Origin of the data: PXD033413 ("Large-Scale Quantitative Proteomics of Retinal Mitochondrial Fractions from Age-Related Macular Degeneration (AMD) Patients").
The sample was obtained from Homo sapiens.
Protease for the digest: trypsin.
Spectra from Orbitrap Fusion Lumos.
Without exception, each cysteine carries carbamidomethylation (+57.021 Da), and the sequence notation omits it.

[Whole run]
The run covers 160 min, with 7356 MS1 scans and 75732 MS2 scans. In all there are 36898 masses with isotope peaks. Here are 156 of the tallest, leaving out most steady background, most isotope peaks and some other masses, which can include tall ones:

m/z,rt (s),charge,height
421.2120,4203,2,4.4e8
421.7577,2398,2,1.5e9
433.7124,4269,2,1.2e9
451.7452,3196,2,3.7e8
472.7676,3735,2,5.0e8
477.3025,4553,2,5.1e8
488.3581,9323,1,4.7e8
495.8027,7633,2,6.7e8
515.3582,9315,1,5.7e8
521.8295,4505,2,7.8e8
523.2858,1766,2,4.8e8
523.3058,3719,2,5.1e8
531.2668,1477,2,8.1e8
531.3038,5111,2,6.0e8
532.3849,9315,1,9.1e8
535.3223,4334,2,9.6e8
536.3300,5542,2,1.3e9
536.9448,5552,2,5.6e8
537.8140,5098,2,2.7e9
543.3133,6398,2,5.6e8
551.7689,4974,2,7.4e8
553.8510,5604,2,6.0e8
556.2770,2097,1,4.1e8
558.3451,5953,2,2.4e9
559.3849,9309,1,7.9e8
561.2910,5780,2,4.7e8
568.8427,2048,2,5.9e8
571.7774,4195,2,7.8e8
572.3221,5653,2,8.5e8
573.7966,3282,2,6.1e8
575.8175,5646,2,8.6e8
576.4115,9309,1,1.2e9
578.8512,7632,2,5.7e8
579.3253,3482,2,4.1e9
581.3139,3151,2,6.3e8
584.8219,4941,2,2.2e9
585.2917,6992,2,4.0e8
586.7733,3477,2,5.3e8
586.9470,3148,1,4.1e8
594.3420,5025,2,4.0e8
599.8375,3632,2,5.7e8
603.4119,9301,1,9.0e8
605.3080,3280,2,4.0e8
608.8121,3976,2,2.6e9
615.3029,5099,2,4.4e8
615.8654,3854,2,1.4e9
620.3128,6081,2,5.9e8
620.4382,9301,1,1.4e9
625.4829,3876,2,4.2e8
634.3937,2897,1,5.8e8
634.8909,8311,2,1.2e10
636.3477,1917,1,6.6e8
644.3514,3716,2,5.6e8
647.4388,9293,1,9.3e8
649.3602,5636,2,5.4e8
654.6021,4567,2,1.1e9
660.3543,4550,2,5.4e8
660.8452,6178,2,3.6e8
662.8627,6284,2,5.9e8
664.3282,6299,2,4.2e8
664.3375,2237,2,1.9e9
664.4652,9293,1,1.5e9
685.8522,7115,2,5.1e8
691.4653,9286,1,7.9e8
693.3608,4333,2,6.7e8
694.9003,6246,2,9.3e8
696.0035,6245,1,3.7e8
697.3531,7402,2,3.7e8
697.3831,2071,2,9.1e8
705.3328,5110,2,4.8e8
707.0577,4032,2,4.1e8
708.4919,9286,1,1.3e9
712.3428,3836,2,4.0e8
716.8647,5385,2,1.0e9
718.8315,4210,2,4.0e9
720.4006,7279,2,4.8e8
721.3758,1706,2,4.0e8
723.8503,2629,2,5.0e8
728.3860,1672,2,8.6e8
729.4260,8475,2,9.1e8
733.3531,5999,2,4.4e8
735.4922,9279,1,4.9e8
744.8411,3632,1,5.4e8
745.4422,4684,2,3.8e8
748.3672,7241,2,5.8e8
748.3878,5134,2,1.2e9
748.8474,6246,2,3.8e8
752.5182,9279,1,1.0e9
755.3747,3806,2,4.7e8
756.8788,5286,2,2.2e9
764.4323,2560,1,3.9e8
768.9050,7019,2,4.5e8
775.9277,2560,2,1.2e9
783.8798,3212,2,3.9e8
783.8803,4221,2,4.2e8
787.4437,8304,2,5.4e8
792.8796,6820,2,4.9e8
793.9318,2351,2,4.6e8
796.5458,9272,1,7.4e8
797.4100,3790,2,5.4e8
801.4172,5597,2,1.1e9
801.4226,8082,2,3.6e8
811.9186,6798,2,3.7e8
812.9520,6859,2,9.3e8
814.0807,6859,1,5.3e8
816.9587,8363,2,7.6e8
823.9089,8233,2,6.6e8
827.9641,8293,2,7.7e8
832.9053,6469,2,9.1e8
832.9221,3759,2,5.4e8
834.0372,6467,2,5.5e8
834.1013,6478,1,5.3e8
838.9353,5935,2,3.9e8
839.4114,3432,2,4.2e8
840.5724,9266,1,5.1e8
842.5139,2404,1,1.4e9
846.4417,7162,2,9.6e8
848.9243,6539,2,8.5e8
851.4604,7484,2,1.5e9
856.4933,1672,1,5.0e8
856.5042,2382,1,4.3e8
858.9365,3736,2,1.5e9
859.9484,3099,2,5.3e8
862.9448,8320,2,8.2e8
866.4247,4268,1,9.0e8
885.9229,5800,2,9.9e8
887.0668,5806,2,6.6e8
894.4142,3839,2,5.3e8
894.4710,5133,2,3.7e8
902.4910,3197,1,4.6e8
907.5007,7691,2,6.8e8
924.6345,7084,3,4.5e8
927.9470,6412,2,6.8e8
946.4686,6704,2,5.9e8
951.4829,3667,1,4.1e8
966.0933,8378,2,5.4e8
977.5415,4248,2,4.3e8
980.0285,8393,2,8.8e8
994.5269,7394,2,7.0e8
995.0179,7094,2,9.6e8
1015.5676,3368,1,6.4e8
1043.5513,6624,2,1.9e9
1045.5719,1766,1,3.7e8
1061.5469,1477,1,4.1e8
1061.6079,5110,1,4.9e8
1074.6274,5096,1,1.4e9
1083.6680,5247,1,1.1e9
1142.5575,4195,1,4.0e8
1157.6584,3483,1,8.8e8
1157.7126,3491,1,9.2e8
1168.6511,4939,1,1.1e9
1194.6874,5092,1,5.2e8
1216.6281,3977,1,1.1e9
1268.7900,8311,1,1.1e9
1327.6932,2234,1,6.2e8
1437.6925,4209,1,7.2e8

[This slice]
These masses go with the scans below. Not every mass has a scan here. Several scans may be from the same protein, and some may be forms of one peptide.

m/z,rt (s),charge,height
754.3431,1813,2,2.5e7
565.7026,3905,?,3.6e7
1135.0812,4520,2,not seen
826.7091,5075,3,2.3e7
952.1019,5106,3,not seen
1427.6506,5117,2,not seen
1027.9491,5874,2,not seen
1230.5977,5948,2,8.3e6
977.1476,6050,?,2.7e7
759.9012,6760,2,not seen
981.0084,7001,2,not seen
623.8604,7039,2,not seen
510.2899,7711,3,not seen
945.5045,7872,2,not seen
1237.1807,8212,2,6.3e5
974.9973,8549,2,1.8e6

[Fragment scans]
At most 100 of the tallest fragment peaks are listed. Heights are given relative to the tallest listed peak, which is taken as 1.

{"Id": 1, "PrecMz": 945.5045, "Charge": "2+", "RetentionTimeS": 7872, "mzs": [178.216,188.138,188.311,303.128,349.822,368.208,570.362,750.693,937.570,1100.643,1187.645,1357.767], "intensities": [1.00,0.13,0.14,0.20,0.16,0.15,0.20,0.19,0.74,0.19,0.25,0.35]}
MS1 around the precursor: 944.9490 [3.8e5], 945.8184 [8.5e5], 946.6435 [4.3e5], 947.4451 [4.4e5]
Peaks accounted for:
mz,ion
937.570,y9+
1100.643,y10+ +Y
1187.645,y11+ +S
1357.767,y13+ +GL
303.128,b3+ +TSN
Putative peptide: TSNMVGLSYPPAVIEALK (very likely)

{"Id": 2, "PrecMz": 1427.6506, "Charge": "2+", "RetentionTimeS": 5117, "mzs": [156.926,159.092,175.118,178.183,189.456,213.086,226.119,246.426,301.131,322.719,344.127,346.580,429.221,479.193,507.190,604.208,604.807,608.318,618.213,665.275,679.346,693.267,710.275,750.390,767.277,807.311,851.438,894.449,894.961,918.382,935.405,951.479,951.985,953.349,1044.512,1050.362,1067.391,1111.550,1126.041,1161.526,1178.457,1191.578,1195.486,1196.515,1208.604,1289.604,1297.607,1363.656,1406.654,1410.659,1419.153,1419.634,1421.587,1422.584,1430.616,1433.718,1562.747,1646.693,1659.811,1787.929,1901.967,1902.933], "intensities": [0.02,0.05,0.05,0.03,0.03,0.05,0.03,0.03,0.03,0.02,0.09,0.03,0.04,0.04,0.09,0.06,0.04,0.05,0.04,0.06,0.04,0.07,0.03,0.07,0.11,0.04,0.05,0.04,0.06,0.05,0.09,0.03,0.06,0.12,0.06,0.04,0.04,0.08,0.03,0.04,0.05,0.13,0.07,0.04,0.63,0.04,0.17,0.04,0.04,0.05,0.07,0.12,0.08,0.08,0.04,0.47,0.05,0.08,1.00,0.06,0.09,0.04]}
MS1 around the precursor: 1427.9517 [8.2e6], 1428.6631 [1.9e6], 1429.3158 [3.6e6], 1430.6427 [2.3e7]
Peaks accounted for:
mz,ion
175.118,y1+ +R
608.318,y5+
679.346,y6+ +A
750.390,y7+ +A
851.438,y8+ +T
1111.550,y10+ +PY
1208.604,y11+ +P
1433.718,y13+ +PQ
1562.747,y14+ +E
1659.811,y15+ +P
1787.929,y16+ +K
894.449,y16++
1901.967,y17+ +N
951.479,y17++
1044.512,y18++ +W
1126.041,y19++ +Y
1191.578,y20++ +M
1297.607,y22++ +PD
604.208,b5+
767.277,b6+ +Y
953.349,b7+ +W
1067.391,b8+ +N
1195.486,b9+ +K
1421.587,b11+ +PE
1646.693,b13+ +PQ
1050.362,b8-NH3+
1178.457,b9-NH3+
1419.153,parent-NH3++
213.086,internal PD
226.119,internal PQ
301.131,internal WN
344.127,internal PDM
429.221,internal WNK
507.190,internal PDMY
693.267,internal PDMYW
807.311,internal PDMYWN
159.092,imm W
951.985,y17++ M+1
1422.584,b11+ M+1
Putative peptide: MEPDMYWNKPEPQPPYTAASAQFR (near certain)

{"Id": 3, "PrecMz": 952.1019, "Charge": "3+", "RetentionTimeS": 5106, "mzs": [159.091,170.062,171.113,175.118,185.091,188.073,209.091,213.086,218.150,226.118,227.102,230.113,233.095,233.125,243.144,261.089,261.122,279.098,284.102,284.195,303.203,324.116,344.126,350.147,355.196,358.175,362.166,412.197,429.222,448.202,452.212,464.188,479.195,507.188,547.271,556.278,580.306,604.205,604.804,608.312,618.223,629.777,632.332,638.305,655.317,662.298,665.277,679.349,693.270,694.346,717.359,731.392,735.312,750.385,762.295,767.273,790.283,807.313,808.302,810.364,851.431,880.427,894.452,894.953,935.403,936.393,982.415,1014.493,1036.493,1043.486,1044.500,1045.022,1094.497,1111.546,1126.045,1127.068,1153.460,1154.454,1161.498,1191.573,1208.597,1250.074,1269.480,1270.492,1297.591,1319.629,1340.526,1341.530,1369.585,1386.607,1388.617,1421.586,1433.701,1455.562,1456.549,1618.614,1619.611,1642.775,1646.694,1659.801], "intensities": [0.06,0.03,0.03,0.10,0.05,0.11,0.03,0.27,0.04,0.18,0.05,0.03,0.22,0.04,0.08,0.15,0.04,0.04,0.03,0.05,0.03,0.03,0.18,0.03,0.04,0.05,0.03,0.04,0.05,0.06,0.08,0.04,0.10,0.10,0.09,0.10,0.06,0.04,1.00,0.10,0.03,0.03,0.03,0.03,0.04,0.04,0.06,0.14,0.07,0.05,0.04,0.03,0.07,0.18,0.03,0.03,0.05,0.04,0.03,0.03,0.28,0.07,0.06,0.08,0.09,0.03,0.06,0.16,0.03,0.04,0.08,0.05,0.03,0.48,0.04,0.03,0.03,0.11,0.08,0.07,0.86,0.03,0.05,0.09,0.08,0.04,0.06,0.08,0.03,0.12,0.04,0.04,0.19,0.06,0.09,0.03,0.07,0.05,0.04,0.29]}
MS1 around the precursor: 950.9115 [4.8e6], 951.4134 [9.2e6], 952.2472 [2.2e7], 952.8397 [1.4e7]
Same neutral mass as scan 2, in a different charge state and at about the same time. Shared peaks include scan 2's y10+, y11+, y13+, y15+, y16++, y19++, y20++ and y22++.
Peaks accounted for:
mz,ion
175.118,y1+ +R
608.312,y5+
679.349,y6+ +A
750.385,y7+ +A
851.431,y8+ +T
1014.493,y9+ +Y
1111.546,y10+ +P
556.278,y10++
1208.597,y11+ +P
604.804,y11++
1433.701,y13+ +PQ
717.359,y13++
1659.801,y15+ +PE
894.452,y16++ +K
1126.045,y19++ +YWN
1191.573,y20++ +M
1297.591,y22++ +PD
261.089,b2+ +ME
604.205,b5+ +PDM
767.273,b6+ +Y
1421.586,b11+
1646.694,b13+ +PQ
547.271,y10-H2O++
1319.629,y12-NH3+
1642.775,y15-NH3+
233.095,a2+
185.091,internal PD-CO
209.091,internal EP-H2O
213.086,internal PD
226.118,internal PQ
227.102,internal EP
230.113,internal AAS
233.125,internal PY-CO
243.144,internal NK
261.122,internal PY
344.126,internal PDM
350.147,internal YW
355.196,internal KPE
358.175,internal PPY
429.222,internal WNK
452.212,internal PEPQ
464.188,internal YWN
507.188,internal PDMY
693.270,internal PDMYW
807.313,internal PDMYWN
159.091,imm W
894.953,y16++ M+1
Putative peptide: MEPDMYWNKPEPQPPYTAASAQFR (near certain)
Probably mixed in: LGIYDADGDGDFDVDDAK [z=2] - b2+ 171.113, y2+ 218.150, b3+ 284.195, y4+ 448.202, y6+ 662.298, y11+ 1153.460

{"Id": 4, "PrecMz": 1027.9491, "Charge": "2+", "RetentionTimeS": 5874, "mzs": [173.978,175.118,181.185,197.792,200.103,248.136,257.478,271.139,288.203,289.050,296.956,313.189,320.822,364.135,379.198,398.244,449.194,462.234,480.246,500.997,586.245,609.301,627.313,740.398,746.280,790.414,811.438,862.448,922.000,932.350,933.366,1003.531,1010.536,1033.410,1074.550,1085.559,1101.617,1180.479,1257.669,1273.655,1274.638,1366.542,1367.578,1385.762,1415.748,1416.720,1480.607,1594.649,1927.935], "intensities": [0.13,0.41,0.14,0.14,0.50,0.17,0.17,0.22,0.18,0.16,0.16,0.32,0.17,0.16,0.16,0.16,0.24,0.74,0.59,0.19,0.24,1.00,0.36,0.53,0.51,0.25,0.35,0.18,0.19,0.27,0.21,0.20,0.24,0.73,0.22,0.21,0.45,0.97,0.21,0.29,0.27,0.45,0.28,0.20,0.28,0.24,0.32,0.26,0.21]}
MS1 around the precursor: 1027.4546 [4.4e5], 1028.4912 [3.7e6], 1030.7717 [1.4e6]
Peaks accounted for:
mz,ion
175.118,y1+ +R
449.194,y3+ +NC
586.245,y4+ +H
746.280,y5+ +C
932.350,y6+ +W
1033.410,y7+ +T
1180.479,y8+ +F
1366.542,y9+ +W
1480.607,y10+ +N
1594.649,y11+ +N
313.189,b3+ +LAQ
Putative peptide: LAQFNNWFTWCHNCR with an M+1 precursor (near certain)

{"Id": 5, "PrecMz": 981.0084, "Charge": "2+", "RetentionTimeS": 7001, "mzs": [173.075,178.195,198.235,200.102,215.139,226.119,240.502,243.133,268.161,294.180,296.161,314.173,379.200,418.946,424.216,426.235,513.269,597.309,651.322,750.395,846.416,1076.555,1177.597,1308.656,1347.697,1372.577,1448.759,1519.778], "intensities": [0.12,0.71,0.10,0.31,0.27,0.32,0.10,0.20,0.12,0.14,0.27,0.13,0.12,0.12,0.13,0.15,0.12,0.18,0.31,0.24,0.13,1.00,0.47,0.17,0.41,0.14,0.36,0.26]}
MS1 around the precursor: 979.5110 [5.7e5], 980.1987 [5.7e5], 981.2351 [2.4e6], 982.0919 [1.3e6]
Peaks accounted for:
mz,ion
294.180,y2+ +FK
651.322,y5+ +GNW
750.395,y6+ +V
1076.555,y9+ +PTQ
1177.597,y10+ +T
1347.697,y12+ +GL
1448.759,y13+ +T
1519.778,y14+ +A
243.133,b2+ +EL
314.173,b3+ +A
513.269,b5+ +QA
296.161,b3-H2O+
424.216,b4-H2O+
215.139,a2+
200.102,internal AQ
426.235,internal PTQV
Putative peptide: ELAQATGLTPTQVGNWFK (near certain)

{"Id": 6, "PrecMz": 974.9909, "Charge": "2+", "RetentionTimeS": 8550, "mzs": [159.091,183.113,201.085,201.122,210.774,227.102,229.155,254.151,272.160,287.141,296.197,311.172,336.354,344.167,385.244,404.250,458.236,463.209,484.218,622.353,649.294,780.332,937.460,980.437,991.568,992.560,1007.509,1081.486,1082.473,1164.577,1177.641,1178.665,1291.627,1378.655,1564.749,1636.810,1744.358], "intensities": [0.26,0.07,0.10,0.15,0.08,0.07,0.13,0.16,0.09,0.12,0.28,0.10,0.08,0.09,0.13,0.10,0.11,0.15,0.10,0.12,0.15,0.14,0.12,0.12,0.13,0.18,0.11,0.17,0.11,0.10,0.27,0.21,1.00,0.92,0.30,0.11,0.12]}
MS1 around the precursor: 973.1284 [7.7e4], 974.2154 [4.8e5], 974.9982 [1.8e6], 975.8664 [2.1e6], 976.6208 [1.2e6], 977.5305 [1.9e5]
Peaks accounted for:
mz,ion
463.209,y4+
649.294,y5+ +W
780.332,y6+ +M
980.437,y8+ +SL
1081.486,y9+ +T
1291.627,y11+ +PI
1378.655,y12+ +S
1564.749,y13+ +W
201.122,b2+ +IS
385.244,b4+ +LA
183.113,b2-H2O+
296.197,b3-H2O+
254.151,internal SLA-H2O
272.160,internal SLA
458.236,internal SLAW
159.091,imm W
Putative peptide: ISLAWSPITSLMWACGR (near certain)

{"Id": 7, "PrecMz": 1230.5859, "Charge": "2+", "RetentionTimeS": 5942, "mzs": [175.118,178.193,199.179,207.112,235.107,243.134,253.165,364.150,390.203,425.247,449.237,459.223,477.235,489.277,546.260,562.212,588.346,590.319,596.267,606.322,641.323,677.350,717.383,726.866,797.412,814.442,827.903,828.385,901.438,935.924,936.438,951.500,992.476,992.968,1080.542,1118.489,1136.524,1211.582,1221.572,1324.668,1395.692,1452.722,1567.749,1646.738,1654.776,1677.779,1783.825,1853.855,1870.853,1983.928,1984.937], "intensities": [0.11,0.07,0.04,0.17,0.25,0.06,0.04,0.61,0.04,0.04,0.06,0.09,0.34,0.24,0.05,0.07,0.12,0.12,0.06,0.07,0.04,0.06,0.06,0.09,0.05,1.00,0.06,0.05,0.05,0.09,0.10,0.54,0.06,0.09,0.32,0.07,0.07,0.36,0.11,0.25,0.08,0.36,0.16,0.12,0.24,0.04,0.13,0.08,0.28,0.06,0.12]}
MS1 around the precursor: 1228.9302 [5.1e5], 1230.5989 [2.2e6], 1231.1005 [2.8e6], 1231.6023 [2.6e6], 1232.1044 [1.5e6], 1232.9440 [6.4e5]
Peaks accounted for:
mz,ion
175.118,y1+ +R
489.277,y4+ +SQV
588.346,y5+ +V
717.383,y6+ +E
814.442,y7+ +P
951.500,y8+ +H
1080.542,y9+ +E
1211.582,y10+ +M
1324.668,y11+ +L
1395.692,y12+ +A
1452.722,y13+ +G
726.866,y13++
1567.749,y14+ +D
1654.776,y15+ +S
827.903,y15++
1783.825,y16+ +E
1870.853,y17+ +S
935.924,y17++
1983.928,y18+ +L
992.476,y18++
235.107,b2+ +SF
364.150,b3+ +E
477.235,b4+ +L
590.319,b5+ +L
677.350,b6+ +S
1646.738,b15+
797.412,y7-NH3+
459.223,b4-H2O+
1118.489,b11-H2O+
207.112,a2+
449.237,a4+
1221.572,parent-H2O++
243.134,internal EL
390.203,internal FEL
1984.937,y18+ M+1
Putative peptide: SFELLSESDGALMEHPEVSQVR (near certain)

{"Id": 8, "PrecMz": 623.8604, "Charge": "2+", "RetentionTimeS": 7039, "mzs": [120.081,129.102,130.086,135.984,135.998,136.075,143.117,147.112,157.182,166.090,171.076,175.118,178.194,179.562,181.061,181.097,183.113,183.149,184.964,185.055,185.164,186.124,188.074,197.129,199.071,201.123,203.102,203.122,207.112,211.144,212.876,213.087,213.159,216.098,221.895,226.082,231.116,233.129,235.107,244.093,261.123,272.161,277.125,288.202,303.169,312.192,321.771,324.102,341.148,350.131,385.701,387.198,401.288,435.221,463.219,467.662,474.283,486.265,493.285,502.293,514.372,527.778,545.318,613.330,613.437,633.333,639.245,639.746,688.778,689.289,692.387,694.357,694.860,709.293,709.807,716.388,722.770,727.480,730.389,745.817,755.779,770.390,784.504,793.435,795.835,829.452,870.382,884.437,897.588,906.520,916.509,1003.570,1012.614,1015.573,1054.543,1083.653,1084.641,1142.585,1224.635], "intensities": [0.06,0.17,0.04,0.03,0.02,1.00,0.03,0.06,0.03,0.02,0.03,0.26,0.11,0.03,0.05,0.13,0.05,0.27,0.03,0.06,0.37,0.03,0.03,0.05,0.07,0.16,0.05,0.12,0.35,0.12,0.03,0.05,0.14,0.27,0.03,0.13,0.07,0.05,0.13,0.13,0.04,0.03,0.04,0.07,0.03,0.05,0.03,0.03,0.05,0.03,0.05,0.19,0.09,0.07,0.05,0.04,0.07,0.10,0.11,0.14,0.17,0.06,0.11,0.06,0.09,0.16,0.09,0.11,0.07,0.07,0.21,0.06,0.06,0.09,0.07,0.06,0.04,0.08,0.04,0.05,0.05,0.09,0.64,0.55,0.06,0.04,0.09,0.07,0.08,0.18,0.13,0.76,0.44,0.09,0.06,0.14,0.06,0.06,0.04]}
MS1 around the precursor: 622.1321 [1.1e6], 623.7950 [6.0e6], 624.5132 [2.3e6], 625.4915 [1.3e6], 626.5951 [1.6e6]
Peaks accounted for:
mz,ion
175.118,y1+ +R
288.202,y2+ +L
401.288,y3+ +I
514.372,y4+ +L
613.437,y5+ +V
727.480,y6+ +N
784.504,y7+ +G
897.588,y8+ +L
1012.614,y9+ +N(+0.98)
1083.653,y10+ +A
235.107,b2+ +YA
350.131,b3+ +N(+0.98)
463.219,b4+ +L
207.112,a2+
435.221,a4+
136.075,imm Y
Putative peptide: YAN(+0.98)LGNVLILR (near certain)

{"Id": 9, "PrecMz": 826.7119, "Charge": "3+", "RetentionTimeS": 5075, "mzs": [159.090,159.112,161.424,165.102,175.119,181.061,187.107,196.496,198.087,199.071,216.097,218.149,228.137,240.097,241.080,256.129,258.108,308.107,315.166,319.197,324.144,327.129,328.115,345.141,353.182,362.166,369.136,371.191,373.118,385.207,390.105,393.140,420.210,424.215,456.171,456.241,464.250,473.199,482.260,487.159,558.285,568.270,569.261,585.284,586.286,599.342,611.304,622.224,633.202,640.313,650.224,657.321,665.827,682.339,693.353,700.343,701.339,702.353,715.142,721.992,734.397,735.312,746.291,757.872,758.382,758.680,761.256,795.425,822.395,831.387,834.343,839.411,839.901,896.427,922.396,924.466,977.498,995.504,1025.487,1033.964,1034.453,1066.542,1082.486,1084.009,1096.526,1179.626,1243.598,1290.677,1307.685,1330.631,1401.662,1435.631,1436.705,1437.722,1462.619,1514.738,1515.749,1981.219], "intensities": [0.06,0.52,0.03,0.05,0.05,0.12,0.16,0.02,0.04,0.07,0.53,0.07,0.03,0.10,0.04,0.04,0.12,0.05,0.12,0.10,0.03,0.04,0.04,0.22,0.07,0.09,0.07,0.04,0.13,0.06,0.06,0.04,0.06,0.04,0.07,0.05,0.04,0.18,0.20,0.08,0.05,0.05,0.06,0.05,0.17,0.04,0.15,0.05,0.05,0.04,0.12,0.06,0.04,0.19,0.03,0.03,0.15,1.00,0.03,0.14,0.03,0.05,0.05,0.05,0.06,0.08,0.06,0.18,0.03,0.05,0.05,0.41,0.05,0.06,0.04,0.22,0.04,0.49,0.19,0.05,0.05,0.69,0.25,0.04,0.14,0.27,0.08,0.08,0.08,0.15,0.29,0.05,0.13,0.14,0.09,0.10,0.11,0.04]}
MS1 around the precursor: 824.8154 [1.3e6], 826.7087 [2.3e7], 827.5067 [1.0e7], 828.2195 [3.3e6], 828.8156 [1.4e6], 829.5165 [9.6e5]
Peaks accounted for:
mz,ion
175.119,y1+ +R
702.353,y6+
839.411,y7+ +H
420.210,y7++
1025.487,y8+ +W
1096.526,y9+ +A
1243.598,y10+ +F
1330.631,y11+ +S
665.827,y11++
1401.662,y12+ +A
701.339,y12++
1514.738,y13+ +I
757.872,y13++
896.427,y15++ +NY
1033.964,y17++ +CD
1082.486,y18++ +P
721.992,y18+++
187.107,b2+ +SV
315.166,b3+ +Q
822.395,y7-NH3+
1435.631,b13-H2O+
159.112,a2+
373.118,internal PCD
390.105,internal CDN
393.140,internal DNY
487.159,internal PCDN
650.224,internal PCDNY
159.090,imm W
1515.749,y13+ M+1
Putative peptide: SVQPCDNYIASFAWHPTSQNR (near certain)

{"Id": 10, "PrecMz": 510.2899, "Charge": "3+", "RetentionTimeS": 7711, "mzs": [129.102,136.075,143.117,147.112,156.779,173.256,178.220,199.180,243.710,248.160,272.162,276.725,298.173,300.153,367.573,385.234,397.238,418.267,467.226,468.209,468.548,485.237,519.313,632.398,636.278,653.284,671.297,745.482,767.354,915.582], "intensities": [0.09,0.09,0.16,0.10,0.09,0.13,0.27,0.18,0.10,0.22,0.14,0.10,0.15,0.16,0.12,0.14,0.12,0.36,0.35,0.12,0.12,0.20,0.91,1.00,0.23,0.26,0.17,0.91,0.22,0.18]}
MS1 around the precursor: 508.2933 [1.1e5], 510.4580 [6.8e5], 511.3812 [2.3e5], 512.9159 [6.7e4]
Peaks accounted for:
mz,ion
147.112,y1+ +K
248.160,y2+ +T
418.267,y4+ +GL
519.313,y5+ +T
632.398,y6+ +L
745.482,y7+ +L
915.582,y9+ +GI
485.237,b5+
671.297,b7+ +EG
129.102,y1-H2O+
467.226,b5-H2O+
468.209,b5-NH3+
653.284,b7-H2O+
767.354,b8-NH3+
272.162,internal LTG
300.153,internal LEG
Putative peptide: EAGNLEGILLTGLTK (near certain)

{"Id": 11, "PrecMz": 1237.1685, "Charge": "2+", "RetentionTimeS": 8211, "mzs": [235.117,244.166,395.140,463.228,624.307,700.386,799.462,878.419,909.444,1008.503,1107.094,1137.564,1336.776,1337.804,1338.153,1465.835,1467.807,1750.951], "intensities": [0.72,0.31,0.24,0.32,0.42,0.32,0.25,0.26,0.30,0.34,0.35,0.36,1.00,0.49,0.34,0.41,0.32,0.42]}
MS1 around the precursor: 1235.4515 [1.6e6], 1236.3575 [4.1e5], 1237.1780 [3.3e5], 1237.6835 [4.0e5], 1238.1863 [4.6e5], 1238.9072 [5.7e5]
Peaks accounted for:
mz,ion
244.166,y2+ +PK
700.386,y6+
799.462,y7+ +V
1336.776,y12+
1465.835,y13+ +E
1750.951,y16+ +ADV
1107.094,y20++
624.307,b5+
909.444,b8+ +VAD
1008.503,b9+ +V
1137.564,b10+ +E
235.117,internal PH
463.228,internal PHEV
Putative peptide: LFPHEVADVEPVLDLVTIQNPK (very likely)

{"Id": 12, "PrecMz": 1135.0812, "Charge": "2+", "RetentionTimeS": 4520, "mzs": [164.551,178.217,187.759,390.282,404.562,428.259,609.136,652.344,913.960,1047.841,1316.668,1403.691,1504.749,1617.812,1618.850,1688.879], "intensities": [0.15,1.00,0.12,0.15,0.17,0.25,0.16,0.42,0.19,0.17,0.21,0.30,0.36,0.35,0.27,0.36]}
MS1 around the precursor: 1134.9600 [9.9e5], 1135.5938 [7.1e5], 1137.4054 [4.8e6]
Peaks accounted for:
mz,ion
428.259,y4+
1316.668,y12+
1403.691,y13+ +S
1504.749,y14+ +T
1617.812,y15+ +L
1688.879,y16+ +A
652.344,b7+
Putative peptide: GTAITHALTSASTLCQVEPVGR (very likely)

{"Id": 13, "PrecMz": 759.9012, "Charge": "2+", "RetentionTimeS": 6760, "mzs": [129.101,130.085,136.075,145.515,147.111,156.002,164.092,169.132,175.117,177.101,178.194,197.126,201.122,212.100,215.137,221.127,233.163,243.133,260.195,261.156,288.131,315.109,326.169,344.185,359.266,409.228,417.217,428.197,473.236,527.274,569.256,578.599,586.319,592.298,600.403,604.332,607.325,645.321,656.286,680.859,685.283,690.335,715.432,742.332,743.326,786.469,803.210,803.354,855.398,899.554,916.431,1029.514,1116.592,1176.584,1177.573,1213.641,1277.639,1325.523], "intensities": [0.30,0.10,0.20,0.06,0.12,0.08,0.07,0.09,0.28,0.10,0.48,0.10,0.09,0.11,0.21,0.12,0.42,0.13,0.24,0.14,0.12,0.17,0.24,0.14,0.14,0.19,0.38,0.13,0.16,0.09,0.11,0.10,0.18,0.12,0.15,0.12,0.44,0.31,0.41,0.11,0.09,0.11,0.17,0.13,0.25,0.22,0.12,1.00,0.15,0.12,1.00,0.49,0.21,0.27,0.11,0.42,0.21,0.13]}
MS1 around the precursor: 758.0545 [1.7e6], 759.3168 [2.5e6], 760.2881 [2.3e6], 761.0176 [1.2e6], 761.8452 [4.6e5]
Peaks accounted for:
mz,ion
147.111,y1+ +K
260.195,y2+ +L
359.266,y3+ +V
600.403,y5+ +QL
715.432,y6+ +D
786.469,y7+ +A
899.554,y8+ +L
1116.592,y10+ +GC
1213.641,y11+ +P
607.325,y11++
680.859,y12++ +F
129.101,y1-H2O+
130.085,y1-NH3+
288.131,b3-H2O+
315.109,internal PGC
Putative peptide: GTFPGCLADQLVLK (near certain)

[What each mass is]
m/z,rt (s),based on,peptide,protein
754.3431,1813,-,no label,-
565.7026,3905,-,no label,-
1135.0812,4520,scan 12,GTAITHALTSASTLCQVEPVGR,DNAJC2
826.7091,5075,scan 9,SVQPCDNYIASFAWHPTSQNR,MIOS
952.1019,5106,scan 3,MEPDMYWNKPEPQPPYTAASAQFR,BEST1
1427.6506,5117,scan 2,MEPDMYWNKPEPQPPYTAASAQFR,BEST1
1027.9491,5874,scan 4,LAQFNNWFTWCHNCR with an M+1 precursor,MIOS
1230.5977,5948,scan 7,SFELLSESDGALMEHPEVSQVR,BEST1
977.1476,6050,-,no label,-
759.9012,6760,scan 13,GTFPGCLADQLVLK,MRPS24
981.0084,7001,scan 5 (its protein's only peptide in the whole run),ELAQATGLTPTQVGNWFK,SIX6 (or a close relative) (rests on one peptide)
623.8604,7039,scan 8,YAN(+0.98)LGNVLILR,BEST1
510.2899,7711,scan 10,EAGNLEGILLTGLTK,MIOS
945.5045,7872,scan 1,TSNMVGLSYPPAVIEALK,PDE1C
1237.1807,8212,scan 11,LFPHEVADVEPVLDLVTIQNPK,TBCD
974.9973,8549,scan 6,ISLAWSPITSLMWACGR,MIOS

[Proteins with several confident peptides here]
- Scans 2, 3, 7 and 8: 3 peptides of Bestrophin-1 (BEST1, O76090). These scans cover residues 131-141, 332-355 and 512-533 of its 585 residues.
- Scans 4, 6, 9 and 10: 4 peptides of GATOR2 complex protein MIOS (MIOS, Q9NXC5). These scans cover residues 317-337, 356-372, 642-656 and 817-831 of its 875 residues.